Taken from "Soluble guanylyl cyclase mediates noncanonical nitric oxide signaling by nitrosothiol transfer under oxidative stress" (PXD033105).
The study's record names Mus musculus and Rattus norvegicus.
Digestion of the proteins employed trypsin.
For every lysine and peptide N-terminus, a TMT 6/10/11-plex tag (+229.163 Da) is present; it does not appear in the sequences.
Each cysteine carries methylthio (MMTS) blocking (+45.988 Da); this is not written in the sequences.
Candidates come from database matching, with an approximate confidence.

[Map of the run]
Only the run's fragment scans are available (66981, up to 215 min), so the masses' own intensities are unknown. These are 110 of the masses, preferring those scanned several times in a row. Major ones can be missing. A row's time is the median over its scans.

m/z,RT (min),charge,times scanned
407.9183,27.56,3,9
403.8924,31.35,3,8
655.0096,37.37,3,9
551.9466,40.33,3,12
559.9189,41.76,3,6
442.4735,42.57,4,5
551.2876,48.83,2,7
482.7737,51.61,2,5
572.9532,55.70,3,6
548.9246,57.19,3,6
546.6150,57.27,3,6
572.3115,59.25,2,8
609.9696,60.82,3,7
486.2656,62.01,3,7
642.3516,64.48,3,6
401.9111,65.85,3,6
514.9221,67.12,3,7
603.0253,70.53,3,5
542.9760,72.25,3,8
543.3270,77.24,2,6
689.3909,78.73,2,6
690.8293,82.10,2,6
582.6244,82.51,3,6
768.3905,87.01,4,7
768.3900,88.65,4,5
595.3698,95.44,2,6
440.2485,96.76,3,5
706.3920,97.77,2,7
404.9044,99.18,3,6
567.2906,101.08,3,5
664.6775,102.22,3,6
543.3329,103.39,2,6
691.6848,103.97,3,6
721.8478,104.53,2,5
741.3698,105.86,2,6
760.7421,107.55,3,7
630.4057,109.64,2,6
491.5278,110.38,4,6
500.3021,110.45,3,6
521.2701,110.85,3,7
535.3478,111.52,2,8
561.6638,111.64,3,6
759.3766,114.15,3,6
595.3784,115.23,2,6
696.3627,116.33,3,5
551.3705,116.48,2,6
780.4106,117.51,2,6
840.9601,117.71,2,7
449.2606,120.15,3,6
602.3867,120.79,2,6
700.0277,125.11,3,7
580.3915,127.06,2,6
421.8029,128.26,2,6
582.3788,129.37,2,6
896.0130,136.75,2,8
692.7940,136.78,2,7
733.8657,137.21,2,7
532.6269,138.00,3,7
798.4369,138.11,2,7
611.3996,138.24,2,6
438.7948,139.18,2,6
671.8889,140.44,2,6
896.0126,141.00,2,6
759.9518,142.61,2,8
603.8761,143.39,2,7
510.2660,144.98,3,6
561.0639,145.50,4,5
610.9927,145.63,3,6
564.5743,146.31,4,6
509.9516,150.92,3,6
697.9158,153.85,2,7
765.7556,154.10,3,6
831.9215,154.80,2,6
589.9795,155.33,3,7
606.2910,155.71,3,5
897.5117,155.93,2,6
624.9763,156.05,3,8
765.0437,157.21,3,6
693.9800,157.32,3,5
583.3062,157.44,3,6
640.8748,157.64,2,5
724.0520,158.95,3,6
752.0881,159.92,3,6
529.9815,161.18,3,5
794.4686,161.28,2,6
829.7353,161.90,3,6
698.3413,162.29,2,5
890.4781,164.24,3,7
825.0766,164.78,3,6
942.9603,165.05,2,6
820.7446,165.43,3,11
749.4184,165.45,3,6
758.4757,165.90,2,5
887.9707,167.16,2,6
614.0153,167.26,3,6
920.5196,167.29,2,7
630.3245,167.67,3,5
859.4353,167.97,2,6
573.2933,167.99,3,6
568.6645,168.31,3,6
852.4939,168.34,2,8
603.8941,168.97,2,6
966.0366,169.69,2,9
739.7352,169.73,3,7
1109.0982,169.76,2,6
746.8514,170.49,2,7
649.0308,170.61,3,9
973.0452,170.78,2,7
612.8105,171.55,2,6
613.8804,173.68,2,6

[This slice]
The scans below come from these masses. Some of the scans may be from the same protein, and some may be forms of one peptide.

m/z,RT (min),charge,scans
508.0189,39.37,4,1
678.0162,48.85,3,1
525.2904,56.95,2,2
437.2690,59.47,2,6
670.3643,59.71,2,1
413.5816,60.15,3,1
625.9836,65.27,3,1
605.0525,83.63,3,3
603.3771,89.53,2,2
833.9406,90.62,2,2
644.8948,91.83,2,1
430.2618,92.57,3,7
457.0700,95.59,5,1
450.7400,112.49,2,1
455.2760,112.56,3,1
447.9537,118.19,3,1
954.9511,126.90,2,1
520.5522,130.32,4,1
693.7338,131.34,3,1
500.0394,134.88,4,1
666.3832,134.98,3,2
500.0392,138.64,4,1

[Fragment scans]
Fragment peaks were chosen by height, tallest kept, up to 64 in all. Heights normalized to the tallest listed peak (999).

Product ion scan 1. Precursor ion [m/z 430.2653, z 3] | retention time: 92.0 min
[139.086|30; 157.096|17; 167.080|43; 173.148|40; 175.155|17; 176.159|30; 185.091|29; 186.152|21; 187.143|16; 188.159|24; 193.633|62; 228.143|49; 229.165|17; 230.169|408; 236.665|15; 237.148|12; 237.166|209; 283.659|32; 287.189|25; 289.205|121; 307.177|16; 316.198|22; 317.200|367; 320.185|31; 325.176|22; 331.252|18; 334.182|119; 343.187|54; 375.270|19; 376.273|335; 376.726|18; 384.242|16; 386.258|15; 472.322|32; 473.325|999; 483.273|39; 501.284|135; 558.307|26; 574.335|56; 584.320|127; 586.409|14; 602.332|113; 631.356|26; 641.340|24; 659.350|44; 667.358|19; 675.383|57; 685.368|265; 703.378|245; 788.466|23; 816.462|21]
Proposed peptide: SPSTTLPK
Match probability: 99%
Assignments:
157.10	int. PS-28
167.08	int. PS-18
185.09	int. PS
230.17	cleaved tag
237.17	y2^2+
289.21	a1
317.20	b1
376.27	y1
386.26	a2
473.33	y2
483.27	b3-18
501.28	b3
574.34	a4
584.32	b4-18
586.41	y3
602.33	b4
675.38	a5
685.37	b5-18
703.38	b5
788.47	a6
816.46	b6

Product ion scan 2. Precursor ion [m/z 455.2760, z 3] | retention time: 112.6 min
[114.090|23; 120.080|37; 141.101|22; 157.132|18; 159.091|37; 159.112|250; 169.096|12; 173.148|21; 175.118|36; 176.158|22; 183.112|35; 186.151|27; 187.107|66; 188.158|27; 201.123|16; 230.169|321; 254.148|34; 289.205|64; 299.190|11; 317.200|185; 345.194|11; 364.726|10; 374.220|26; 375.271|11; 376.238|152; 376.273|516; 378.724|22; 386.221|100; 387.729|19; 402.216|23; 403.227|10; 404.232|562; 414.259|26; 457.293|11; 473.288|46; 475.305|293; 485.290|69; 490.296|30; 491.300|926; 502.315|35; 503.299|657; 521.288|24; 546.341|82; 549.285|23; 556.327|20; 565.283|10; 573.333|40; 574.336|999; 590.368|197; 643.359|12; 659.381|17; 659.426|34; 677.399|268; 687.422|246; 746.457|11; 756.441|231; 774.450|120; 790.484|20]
Proposed peptide: SSVALSVDK
Match probability: 99%
Assignments:
159.11	int. SV-28
169.10	int. SV-18
183.11	int. LS-18
187.11	int. SV
201.12	int. LS
230.17	cleaved tag
289.21	a1
317.20	b1
376.24	a2
376.27	y1
386.22	b2-18
404.23	b2
473.29	y2-18
475.31	a3
485.29	b3-18
491.30	y2
503.30	b3
546.34	a4
556.33	b4-18
574.34	b4
590.37	y3
659.43	a5
677.40	y4
687.42	b5
746.46	a6
756.44	b6-18
774.45	b6
790.48	y5

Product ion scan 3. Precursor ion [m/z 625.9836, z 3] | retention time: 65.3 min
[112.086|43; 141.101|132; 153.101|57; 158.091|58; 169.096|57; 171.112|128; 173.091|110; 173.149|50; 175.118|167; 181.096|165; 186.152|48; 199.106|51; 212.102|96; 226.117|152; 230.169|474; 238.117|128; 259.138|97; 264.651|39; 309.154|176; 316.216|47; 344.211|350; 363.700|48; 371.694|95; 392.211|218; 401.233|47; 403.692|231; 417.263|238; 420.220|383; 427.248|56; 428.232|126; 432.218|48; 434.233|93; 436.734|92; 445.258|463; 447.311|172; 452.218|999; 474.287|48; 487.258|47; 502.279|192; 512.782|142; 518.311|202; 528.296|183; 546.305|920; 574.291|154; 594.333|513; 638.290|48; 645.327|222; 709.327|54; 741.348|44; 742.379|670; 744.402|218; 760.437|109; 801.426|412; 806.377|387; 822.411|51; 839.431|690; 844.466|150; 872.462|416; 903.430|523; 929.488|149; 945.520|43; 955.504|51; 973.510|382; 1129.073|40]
Proposed peptide: NTTPTGATPPAGM[Oxidation]ASTR
Match probability: 99%
Assignments:
112.09	imm(R-17)
141.10	int. PA-28
158.09	y1-17
169.10	int. PA
171.11	int. TP-28
173.09	int. AT
175.12	y1
181.10	int. TP-18
199.11	int. TP
226.12	int. PAG
230.17	cleaved tag
259.14	y2-17
316.22	a1
344.21	b1
371.69	y8-64^2+
403.69	y8^2+
417.26	a2
420.22	y9-64^2+
427.25	b2-18
428.23	b2-17
434.23	y4
445.26	b2
452.22	y9^2+
518.31	a3
528.30	b3-18
546.31	b3
574.29	y6-64
638.29	y6
645.33	y7-64
709.33	y7
742.38	y8-64
744.40	b5
801.43	b6
806.38	y8
839.43	y9-64
844.47	a7
872.46	b7
903.43	y9
945.52	a8
955.50	b8-18
973.51	b8

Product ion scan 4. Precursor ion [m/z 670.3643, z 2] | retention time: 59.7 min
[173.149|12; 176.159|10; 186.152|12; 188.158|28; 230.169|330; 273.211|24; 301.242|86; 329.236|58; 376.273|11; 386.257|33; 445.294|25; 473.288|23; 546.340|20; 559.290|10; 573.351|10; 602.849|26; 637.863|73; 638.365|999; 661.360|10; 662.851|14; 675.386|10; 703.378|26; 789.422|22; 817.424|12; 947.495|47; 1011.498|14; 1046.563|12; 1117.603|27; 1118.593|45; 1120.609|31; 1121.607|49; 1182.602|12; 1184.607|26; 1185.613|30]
Proposed peptide: VGSTENM[Oxidation]K
Match probability: 90%
Assignments:
230.17	cleaved tag
301.24	a1
329.24	b1
376.27	y1
386.26	b2
445.29	a3
473.29	b3
573.35	y3-64
638.37	precursor-64^2+
661.36	precursor-18^2+
675.39	a5
703.38	b5
789.42	a6
817.42	b6
947.50	y7-64
1011.50	y7

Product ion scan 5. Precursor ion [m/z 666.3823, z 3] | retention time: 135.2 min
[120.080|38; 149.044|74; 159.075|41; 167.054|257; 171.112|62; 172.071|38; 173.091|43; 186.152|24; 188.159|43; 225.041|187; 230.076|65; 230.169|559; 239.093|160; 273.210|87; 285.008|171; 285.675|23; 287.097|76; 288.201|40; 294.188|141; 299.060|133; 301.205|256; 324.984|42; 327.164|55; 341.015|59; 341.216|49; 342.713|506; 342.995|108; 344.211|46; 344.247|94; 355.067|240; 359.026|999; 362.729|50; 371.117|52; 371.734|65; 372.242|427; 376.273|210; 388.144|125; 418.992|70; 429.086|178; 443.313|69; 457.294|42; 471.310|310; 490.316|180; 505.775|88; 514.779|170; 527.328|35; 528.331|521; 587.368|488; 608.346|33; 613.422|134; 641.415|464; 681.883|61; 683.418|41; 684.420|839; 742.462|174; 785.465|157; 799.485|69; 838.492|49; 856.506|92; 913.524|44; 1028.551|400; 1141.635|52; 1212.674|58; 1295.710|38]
Proposed peptide: AAVGLTGNDIATPPNK
Match probability: 99%
Assignments:
159.08	int. TG
171.11	int. AV
172.07	int. GN
173.09	int. AT
230.08	int. ND
230.17	cleaved tag
273.21	a1
285.68	y3-17^2+
287.10	int. GND
294.19	y3^2+
301.21	b1
341.22	int. AVGL
342.71	y4^2+
344.25	a2
372.24	b2
376.27	y1
388.14	int. TGND
443.31	a3
471.31	b3
490.32	y2
528.33	b4
587.37	y3
613.42	a5
641.42	b5
684.42	y4
742.46	b6
785.47	y5
799.49	b7
838.49	y6-18
856.51	y6
913.52	b8
1028.55	b9
1141.64	b10
1212.67	b11
1295.71	b12-18

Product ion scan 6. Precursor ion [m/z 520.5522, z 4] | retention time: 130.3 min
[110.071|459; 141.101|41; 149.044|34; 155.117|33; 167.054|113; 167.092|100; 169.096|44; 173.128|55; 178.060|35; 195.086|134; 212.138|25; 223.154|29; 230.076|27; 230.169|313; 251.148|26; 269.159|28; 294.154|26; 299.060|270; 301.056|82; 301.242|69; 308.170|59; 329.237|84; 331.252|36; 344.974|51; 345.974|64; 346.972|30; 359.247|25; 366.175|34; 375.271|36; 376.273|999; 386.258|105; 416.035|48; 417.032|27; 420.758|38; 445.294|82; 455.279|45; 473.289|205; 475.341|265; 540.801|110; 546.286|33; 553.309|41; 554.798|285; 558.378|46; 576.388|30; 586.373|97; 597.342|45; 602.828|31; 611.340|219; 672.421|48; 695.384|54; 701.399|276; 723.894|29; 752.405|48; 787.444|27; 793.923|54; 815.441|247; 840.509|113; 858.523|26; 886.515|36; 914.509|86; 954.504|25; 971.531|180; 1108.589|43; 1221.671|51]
Proposed peptide: VGSLDNVGHLPAGGTVK
Match probability: 99%
Assignments:
110.07	imm(H)
141.10	int. PA-28
167.09	int. GH-28
169.10	int. PA
195.09	int. GH
223.15	int. HL-28
230.08	int. DN
230.17	cleaved tag
251.15	int. HL
294.15	int. VGH
301.24	a1
308.17	int. GHL
329.24	b1
359.25	y1-17
376.27	y1
386.26	b2
420.76	y7-18^2+
445.29	a3
455.28	b3-18
473.29	b3
475.34	y2
546.29	b9-17^2+
554.80	b9^2+
558.38	y3-18
576.39	y3
586.37	b4
602.83	b10-17^2+
611.34	b10^2+
672.42	y5-18
695.38	b12^2+
701.40	b5
723.89	b13^2+
752.41	b14^2+
787.44	a6
793.92	b15-18^2+
815.44	b6
840.51	y7-18
858.52	y7
886.52	a7
914.51	b7
954.50	b8-17
971.53	b8
1108.59	b9
1221.67	b10

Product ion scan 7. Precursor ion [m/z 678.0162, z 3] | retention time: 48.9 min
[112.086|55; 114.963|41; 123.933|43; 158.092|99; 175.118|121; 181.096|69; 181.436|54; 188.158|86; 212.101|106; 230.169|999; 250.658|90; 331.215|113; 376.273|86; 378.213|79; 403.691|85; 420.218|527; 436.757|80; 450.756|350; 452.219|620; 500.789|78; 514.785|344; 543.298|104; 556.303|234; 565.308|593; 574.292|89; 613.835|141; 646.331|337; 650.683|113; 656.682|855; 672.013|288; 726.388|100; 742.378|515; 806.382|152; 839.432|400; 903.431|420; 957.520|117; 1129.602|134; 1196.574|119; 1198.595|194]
Against scan 3, the neutral mass is about 156.10 Da heavier. Recurring here: that scan's y1, y8, y8^2+, y9 and y9^2+. Shifted by that mass: that scan's b6 to 957.52 (b7 here), b8 to 1129.60 (b9 here).
Proposed peptide: RNTTPTGATPPAGM[Oxidation]ASTR
Match probability: 90%
Assignments:
112.09	imm(R-17)
158.09	y1-17
175.12	y1
230.17	cleaved tag
250.66	b2^2+
403.69	y8^2+
420.22	y9-64^2+
450.76	b6^2+
452.22	y9^2+
514.79	b8^2+
556.30	b9-18^2+
565.31	b9^2+
574.29	y6-64
613.84	b10^2+
656.68	precursor-64^3+
672.01	precursor-18^3+
726.39	b13^2+
742.38	y8-64
806.38	y8
839.43	y9-64
903.43	y9
957.52	b7
1129.60	b9

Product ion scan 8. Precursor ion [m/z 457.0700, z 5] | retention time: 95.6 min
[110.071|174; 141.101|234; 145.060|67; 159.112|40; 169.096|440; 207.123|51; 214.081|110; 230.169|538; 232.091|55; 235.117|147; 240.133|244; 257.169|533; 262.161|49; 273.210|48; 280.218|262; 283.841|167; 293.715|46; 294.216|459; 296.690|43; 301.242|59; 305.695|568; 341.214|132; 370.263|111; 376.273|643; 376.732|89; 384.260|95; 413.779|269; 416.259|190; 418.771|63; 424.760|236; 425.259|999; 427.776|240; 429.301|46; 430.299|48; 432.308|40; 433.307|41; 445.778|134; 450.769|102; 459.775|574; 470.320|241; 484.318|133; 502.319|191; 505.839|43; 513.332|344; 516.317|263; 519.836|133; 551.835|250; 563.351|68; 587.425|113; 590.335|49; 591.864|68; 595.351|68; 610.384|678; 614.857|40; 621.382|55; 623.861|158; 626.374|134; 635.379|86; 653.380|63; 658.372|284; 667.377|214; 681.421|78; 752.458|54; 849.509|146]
Proposed peptide: KPM[Oxidation]SLASGSVPAAPHK
Match probability: 99%
Assignments:
110.07	imm(H)
141.10	int. PA-28
145.06	int. SG
169.10	int. PA
207.12	int. PH-28
214.08	int. SGS-18
230.17	cleaved tag
232.09	int. SGS
235.12	int. PH
240.13	int. PAA
257.17	y2^2+
283.84	y6^3+
294.22	b1^2+
305.70	y3^2+
341.21	y4^2+
376.27	y1
376.73	y5^2+
416.26	b3^2+
425.26	y6^2+
450.77	b4-18^2+
459.78	b4^2+
513.33	y2
516.32	b5^2+
551.84	b6^2+
587.43	b1
590.34	y10^2+
595.35	b7^2+
610.38	y3
614.86	b8-18^2+
623.86	b8^2+
658.37	b9-18^2+
667.38	b9^2+
681.42	y4
752.46	y5
849.51	y6

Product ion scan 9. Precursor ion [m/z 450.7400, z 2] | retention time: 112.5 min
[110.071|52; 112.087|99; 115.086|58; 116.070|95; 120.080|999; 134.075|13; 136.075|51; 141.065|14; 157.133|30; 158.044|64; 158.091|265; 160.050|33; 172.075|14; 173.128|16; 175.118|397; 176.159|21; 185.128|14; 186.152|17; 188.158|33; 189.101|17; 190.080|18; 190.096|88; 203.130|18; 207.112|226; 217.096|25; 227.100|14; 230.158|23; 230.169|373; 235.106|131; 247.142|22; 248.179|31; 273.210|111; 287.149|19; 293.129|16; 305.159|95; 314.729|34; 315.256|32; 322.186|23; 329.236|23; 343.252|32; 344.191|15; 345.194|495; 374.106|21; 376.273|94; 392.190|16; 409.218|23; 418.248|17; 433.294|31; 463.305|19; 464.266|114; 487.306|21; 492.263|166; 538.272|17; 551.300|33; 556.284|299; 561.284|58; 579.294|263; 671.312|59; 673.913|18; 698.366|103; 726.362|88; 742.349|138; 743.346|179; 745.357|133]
Proposed peptide: not identified

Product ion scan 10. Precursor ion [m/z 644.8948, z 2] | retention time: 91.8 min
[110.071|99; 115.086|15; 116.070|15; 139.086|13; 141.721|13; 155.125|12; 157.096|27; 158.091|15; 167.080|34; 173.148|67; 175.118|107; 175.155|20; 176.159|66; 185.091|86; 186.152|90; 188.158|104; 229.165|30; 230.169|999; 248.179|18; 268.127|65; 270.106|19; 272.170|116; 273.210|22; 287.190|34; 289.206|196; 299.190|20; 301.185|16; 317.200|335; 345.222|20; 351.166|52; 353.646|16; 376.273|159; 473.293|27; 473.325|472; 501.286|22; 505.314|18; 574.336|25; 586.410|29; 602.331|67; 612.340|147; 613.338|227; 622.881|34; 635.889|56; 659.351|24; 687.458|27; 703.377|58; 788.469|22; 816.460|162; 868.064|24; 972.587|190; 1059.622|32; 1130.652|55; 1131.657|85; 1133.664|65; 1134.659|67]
The same neutral mass as scan 1, in a different charge state and at about the same time. The peaks in common include that scan's b1, b3, b4, b5, b6, y1, y2 and y3.
Proposed peptide: SPSTTLPK
Match probability: 99%
Assignments:
230.17	cleaved tag
289.21	a1
317.20	b1
376.27	y1
473.29	a3
473.33	y2
501.29	b3
574.34	a4
586.41	y3
602.33	b4
635.89	precursor-18^2+
687.46	y4
703.38	b5
788.47	a6
816.46	b6
972.59	y7

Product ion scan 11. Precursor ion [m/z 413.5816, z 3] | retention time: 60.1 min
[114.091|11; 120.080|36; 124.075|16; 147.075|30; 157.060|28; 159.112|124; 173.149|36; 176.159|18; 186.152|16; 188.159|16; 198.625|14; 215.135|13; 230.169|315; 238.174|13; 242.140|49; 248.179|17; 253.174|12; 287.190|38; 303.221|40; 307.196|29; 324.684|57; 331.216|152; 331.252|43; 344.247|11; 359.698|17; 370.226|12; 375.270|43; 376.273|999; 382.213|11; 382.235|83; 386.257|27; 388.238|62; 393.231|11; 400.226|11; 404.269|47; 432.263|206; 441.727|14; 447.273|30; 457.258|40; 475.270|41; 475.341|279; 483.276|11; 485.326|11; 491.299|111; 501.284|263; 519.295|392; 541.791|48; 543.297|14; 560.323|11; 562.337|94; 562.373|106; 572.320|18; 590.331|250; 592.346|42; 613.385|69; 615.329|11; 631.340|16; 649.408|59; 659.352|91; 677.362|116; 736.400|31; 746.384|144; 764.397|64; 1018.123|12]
Proposed peptide: TTSASSVK
Match probability: 99%
Assignments:
230.17	cleaved tag
238.17	y2^2+
303.22	a1
331.22	b1
376.27	y1
404.27	a2
432.26	b2
475.34	y2
491.30	a3
501.28	b3-18
519.30	b3
562.34	a4
562.37	y3
572.32	b4-18
590.33	b4
649.41	y4
659.35	b5-18
677.36	b5
736.40	a6
746.38	b6-18
764.40	b6

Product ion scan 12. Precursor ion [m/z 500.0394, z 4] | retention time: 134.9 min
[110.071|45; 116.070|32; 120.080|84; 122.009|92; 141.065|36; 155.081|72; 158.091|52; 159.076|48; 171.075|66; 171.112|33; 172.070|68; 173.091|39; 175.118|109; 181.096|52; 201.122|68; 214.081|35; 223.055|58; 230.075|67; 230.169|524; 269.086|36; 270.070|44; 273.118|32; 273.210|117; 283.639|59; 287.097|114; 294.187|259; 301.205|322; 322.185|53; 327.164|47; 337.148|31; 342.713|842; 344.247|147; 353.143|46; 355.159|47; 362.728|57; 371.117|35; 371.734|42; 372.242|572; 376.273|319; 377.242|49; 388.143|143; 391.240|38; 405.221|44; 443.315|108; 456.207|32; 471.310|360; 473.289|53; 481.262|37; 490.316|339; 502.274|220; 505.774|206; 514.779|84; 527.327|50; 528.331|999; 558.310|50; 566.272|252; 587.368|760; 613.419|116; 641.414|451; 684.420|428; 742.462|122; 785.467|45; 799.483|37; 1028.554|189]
The same neutral mass as scan 5, in a different charge state and at about the same time. The peaks in common include scan 5's b9, y1, y2, y3, y3^2+, y4, y4^2+ and y5.
Proposed peptide: AAVGLTGNDIATPPNK
Match probability: 99%
Assignments:
141.07	int. TG-18
155.08	int. AT-18
159.08	int. TG
171.11	int. AV
172.07	int. GN
173.09	int. AT
230.08	int. ND
230.17	cleaved tag
273.12	int. TGN
273.21	a1
287.10	int. GND
294.19	y3^2+
301.21	b1
342.71	y4^2+
344.25	a2
372.24	b2
376.27	y1
388.14	int. TGND
443.32	a3
471.31	b3
473.29	y2-17
490.32	y2
528.33	b4
587.37	y3
613.42	a5
641.41	b5
684.42	y4
742.46	b6
785.47	y5
799.48	b7
1028.55	b9

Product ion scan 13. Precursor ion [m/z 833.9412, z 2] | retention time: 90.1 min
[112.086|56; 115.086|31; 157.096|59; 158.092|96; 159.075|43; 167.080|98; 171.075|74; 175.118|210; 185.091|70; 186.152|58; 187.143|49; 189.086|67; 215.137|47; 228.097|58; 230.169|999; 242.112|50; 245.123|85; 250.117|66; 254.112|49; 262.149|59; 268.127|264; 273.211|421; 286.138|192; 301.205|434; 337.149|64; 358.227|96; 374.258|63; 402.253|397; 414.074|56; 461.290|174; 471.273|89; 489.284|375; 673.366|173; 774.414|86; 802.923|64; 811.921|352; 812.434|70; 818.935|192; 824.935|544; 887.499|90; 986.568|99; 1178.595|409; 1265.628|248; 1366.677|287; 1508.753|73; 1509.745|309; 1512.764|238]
Proposed peptide: ATSPSTLVSTGSSSR
Match probability: 99%
Assignments:
112.09	imm(R-17)
157.10	int. SP-28
158.09	y1-17
159.08	int. TG
167.08	int. SP-18
171.08	int. TS-18
175.12	y1
185.09	int. SP
187.14	int. TL-28
189.09	int. TS
215.14	int. TL
230.17	cleaved tag
245.12	y2-17
262.15	y2
268.13	int. TSP-18
273.21	a1
286.14	int. TSP
301.21	b1
374.26	a2
402.25	b2
461.29	a3
471.27	b3-18
489.28	b3
673.37	b5
774.41	b6
824.94	precursor-18^2+
887.50	b7
986.57	b8
1178.60	y12
1265.63	y13
1366.68	y14

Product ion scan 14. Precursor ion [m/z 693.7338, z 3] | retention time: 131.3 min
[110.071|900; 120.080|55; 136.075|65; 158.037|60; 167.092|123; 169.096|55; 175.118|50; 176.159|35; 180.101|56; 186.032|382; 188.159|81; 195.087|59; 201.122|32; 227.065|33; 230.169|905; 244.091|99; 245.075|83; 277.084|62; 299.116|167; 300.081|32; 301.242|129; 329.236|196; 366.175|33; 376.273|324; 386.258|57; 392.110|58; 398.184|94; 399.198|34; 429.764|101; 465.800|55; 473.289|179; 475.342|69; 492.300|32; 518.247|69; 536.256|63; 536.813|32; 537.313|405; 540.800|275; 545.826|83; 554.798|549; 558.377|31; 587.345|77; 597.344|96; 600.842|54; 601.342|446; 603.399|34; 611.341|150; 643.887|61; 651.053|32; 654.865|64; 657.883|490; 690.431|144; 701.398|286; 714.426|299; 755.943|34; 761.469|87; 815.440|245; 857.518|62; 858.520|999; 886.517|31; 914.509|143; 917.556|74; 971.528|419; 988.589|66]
Same neutral mass as scan 6, at another charge. Shared peaks include that scan's b6, b7, b8, b9^2+, b10^2+, y1, y2 and y7.
Proposed peptide: VGSLDNVGHLPAGGTVK
Match probability: 99%
Assignments:
110.07	imm(H)
167.09	int. GH-28
169.10	int. PA
195.09	int. GH
201.12	int. SL
230.17	cleaved tag
301.24	a1
329.24	b1
376.27	y1
386.26	b2
429.76	y7^2+
473.29	b3
475.34	y2
545.83	y9-18^2+
554.80	b9^2+
558.38	y3-18
611.34	b10^2+
690.43	y5
701.40	b5
761.47	y6
815.44	b6
858.52	y7
886.52	a7
914.51	b7
971.53	b8

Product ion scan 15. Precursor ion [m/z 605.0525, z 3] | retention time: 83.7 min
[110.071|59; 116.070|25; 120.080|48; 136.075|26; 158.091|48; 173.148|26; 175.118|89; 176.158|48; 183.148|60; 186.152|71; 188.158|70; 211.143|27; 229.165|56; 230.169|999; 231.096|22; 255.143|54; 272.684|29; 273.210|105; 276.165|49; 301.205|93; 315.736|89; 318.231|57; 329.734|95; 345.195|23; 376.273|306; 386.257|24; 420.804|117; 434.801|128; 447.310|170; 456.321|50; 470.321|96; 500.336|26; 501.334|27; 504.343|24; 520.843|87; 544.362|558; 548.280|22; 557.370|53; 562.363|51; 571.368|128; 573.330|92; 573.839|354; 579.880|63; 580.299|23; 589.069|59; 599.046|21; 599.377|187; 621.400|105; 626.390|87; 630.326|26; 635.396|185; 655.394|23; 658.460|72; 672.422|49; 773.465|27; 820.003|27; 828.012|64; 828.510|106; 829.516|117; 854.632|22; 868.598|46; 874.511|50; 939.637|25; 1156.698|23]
Proposed peptide: AKPLATTQPAK
Match probability: 99%
Assignments:
183.15	int. PL-28
211.14	int. PL
230.17	cleaved tag
272.68	y3^2+
273.21	a1
301.21	b1
329.73	b2^2+
376.27	y1
434.80	b4^2+
447.31	y2
470.32	b5^2+
520.84	b6^2+
544.36	y3
562.36	b7-18^2+
571.37	b7^2+
599.05	precursor-18^3+
599.38	precursor-17^3+
626.39	b8-18^2+
635.40	b8^2+
655.39	y4-17
658.46	b2
672.42	y4
773.47	y5
868.60	b4
874.51	y6
939.64	b5

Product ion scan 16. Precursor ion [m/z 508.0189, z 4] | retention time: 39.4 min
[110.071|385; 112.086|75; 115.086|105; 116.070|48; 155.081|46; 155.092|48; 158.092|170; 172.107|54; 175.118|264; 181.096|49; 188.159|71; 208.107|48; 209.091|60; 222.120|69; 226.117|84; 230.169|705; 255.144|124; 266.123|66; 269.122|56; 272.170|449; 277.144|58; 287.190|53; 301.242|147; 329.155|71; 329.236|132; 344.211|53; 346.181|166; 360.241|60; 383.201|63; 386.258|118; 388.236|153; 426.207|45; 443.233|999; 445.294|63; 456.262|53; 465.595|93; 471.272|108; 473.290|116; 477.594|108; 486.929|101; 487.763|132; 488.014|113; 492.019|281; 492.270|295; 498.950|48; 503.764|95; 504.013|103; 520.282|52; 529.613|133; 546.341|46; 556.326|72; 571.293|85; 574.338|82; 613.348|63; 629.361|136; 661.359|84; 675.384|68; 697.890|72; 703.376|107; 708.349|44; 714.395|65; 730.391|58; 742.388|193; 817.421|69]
Relative to scan 4, the neutral mass is about 689.33 Da heavier. Recurring here: that scan's b1, b2, b3, b5 and b6.
Proposed peptide: VGSTENM[Oxidation]KHQPGGGR
Match probability: 99%
Assignments:
110.07	imm(H)
112.09	imm(R-17)
155.08	int. PG
158.09	y1-17
175.12	y1
222.12	y5^2+
226.12	int. QP
230.17	cleaved tag
266.12	int. HQ
269.12	int. PGGG
301.24	a1
329.16	y4-17
329.24	b1
346.18	y4
386.26	b2
426.21	y5-17
443.23	y5
445.29	a3
473.29	b3
486.93	b9^3+
492.02	precursor-64^4+
492.27	precursor-64^4+ 13C
503.76	precursor-17^4+
504.01	precursor-17^4+ 13C
529.61	b10^3+
546.34	a4
556.33	b4-18
571.29	y6
574.34	b4
661.36	b8^2+
675.38	a5
703.38	b5
708.35	y7
817.42	b6

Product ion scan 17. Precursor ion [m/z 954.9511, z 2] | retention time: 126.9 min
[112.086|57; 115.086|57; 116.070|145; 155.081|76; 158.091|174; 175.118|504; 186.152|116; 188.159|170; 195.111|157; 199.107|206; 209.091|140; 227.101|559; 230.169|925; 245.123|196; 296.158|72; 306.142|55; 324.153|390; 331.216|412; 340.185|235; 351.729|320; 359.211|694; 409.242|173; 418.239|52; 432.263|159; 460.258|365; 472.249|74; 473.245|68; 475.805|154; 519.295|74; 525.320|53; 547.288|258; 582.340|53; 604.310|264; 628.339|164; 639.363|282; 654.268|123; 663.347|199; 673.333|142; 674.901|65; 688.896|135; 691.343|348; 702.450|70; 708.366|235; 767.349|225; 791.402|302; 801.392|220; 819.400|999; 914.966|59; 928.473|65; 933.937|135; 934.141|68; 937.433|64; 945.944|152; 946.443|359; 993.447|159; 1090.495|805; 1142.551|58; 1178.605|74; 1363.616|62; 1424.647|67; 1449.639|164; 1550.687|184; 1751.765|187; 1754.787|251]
Proposed peptide: ETSGSQPPELCSGVSR
Match probability: 99%
Assignments:
112.09	imm(R-17)
158.09	y1-17
175.12	y1
195.11	int. PP
199.11	int. PE-28
209.09	int. PE-18
227.10	int. PE
230.17	cleaved tag
245.12	y2-17
306.14	int. PPE-18
324.15	int. PPE
331.22	a1
340.19	int. PEL
359.21	b1
418.24	y4
432.26	a2
460.26	b2
519.30	a3
547.29	b3
604.31	b4
654.27	y6
663.35	a5
673.33	b5-18
691.34	b5
767.35	y7
791.40	a6
801.39	b6-18
819.40	b6
945.94	precursor-18^2+
946.44	precursor-17^2+
993.45	y9
1090.50	y10
1142.55	b9
1449.64	y14
1550.69	y15

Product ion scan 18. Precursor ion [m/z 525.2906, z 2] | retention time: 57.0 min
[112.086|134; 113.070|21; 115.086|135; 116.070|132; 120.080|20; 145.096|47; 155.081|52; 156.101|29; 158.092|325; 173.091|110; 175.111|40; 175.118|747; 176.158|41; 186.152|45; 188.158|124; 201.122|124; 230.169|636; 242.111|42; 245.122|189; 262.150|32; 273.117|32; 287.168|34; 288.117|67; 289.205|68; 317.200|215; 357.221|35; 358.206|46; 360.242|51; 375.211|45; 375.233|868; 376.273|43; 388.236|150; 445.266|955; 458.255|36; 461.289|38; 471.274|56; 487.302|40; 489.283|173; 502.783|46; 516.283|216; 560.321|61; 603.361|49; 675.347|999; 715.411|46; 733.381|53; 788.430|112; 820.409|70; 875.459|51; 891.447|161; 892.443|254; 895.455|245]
Proposed peptide: SATADLSR
Match probability: 99%
Assignments:
112.09	imm(R-17)
145.10	int. AT-28
155.08	int. AT-18
158.09	y1-17
173.09	int. AT
175.12	y1
201.12	int. LS
230.17	cleaved tag
245.12	y2-17
262.15	y2
288.12	int. TAD
289.21	a1
317.20	b1
357.22	y3-18
358.21	y3-17
360.24	a2
375.23	y3
388.24	b2
461.29	a3
471.27	b3-18
489.28	b3
516.28	precursor-18^2+
560.32	b4
675.35	b5
733.38	y7
788.43	b6
875.46	b7

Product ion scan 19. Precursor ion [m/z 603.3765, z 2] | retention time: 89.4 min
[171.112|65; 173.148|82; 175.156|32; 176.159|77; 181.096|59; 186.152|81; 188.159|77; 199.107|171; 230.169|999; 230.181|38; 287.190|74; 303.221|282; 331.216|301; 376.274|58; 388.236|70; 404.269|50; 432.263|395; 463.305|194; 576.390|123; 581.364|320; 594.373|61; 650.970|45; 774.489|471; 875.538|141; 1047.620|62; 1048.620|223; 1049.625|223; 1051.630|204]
Proposed peptide: TTPTISK
Match probability: 98%
Assignments:
171.11	int. TP-28
181.10	int. TP-18
199.11	int. TP
230.17	cleaved tag
303.22	a1
331.22	b1
376.27	y1
404.27	a2
432.26	b2
463.31	y2
576.39	y3
594.37	precursor-18^2+
774.49	y5
875.54	y6

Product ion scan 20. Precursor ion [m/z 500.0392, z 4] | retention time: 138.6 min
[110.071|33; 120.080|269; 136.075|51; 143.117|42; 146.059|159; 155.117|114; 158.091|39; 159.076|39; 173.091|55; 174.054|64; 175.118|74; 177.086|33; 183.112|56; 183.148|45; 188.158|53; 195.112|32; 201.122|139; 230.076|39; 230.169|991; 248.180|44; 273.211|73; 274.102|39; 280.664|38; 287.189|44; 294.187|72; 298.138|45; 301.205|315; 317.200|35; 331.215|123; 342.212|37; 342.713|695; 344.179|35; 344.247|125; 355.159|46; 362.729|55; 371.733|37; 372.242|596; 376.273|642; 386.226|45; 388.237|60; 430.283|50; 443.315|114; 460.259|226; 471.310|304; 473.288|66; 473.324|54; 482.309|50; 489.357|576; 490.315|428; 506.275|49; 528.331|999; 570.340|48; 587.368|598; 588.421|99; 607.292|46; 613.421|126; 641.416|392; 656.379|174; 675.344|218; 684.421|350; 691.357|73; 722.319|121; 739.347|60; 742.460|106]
Same precursor as scan 12, but 4 min later. The peaks in common include that scan's b5, b6, y1, y2, y3, y3^2+, y4 and y4^2+.
Proposed peptide: AAVGLTGNDIATPPNK
Match probability: 99%
Assignments:
159.08	int. TG
173.09	int. AT
195.11	int. PP
230.08	int. ND
230.17	cleaved tag
273.21	a1
294.19	y3^2+
301.21	b1
342.71	y4^2+
344.25	a2
372.24	b2
376.27	y1
443.32	a3
471.31	b3
473.29	y2-17
490.32	y2
528.33	b4
570.34	y3-17
587.37	y3
613.42	a5
641.42	b5
684.42	y4
742.46	b6

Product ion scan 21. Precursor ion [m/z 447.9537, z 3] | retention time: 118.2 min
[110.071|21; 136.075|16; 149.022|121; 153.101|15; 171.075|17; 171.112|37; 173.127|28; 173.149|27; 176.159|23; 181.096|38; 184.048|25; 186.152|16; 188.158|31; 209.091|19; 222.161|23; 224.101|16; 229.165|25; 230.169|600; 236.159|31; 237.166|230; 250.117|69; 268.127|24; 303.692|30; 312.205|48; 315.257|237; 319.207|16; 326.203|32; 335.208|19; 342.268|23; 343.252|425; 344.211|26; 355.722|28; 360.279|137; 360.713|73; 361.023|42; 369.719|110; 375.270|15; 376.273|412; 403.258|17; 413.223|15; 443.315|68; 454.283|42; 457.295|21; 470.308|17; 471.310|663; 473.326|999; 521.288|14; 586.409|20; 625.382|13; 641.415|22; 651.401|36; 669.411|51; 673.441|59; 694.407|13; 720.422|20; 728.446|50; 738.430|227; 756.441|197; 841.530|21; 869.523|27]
Proposed peptide: IQPTSLPK
Match probability: 99%
Assignments:
230.17	cleaved tag
237.17	y2^2+
315.26	a1
343.25	b1
376.27	y1
443.32	a2
454.28	b2-17
471.31	b2
473.33	y2
586.41	y3
641.42	a4
651.40	b4-18
669.41	b4
673.44	y4
728.45	a5
738.43	b5-18
756.44	b5
841.53	a6
869.52	b6

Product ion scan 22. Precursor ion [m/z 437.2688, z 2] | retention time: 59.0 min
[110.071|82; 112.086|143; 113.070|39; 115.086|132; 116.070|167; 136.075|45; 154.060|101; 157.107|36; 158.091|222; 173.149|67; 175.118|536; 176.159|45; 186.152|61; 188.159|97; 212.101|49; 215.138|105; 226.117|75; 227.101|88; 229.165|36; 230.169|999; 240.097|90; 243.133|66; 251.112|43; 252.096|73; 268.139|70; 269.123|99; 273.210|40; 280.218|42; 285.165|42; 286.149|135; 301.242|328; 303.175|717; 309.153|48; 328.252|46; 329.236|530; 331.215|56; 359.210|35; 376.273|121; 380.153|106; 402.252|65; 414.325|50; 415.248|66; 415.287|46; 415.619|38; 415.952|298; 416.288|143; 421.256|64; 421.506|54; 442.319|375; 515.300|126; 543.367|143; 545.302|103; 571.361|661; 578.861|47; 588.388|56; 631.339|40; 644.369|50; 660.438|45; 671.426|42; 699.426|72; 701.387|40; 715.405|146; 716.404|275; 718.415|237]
Proposed peptide: unidentified

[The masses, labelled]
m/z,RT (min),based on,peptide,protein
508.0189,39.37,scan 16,VGSTENM[Oxidation]KHQPGGGR,Map4
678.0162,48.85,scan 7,RNTTPTGATPPAGM[Oxidation]ASTR,Map4
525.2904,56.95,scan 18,SATADLSR,Map4
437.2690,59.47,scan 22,unassigned,-
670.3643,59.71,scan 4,VGSTENM[Oxidation]K,Map4
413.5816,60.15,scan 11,TTSASSVK,Map4
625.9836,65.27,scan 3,NTTPTGATPPAGM[Oxidation]ASTR,Map4
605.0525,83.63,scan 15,AKPLATTQPAK,Map4
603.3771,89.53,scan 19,TTPTISK,Map4
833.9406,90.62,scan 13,ATSPSTLVSTGSSSR,Map4
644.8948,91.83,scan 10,SPSTTLPK,Map4
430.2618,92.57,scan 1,SPSTTLPK,Map4
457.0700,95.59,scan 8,KPM[Oxidation]SLASGSVPAAPHK,Map4
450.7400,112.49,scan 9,unassigned,-
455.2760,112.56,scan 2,SSVALSVDK,Map4
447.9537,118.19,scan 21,IQPTSLPK,Map4
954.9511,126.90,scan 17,ETSGSQPPELCSGVSR,Map4
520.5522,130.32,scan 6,VGSLDNVGHLPAGGTVK,Map4
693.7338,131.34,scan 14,VGSLDNVGHLPAGGTVK,Map4
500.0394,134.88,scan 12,AAVGLTGNDIATPPNK,Map4
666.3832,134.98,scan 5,AAVGLTGNDIATPPNK,Map4
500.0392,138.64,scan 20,AAVGLTGNDIATPPNK,Map4

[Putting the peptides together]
- Scans 1, 2, 3, 4, 5, 6, 7, 8, 10, 11, 12, 13, 14, 15, 16, 17, 18, 19, 20 and 21: 16 peptides of Microtubule-associated protein 4 (Map4, Q5M7W5, Rattus norvegicus). These scans cover residues 627-642, 648-663, 673-683, 691-698, 711-726, 777-806, 827-834, 837-862, 872-880, 913-927 and 976-992 of its 1057 residues.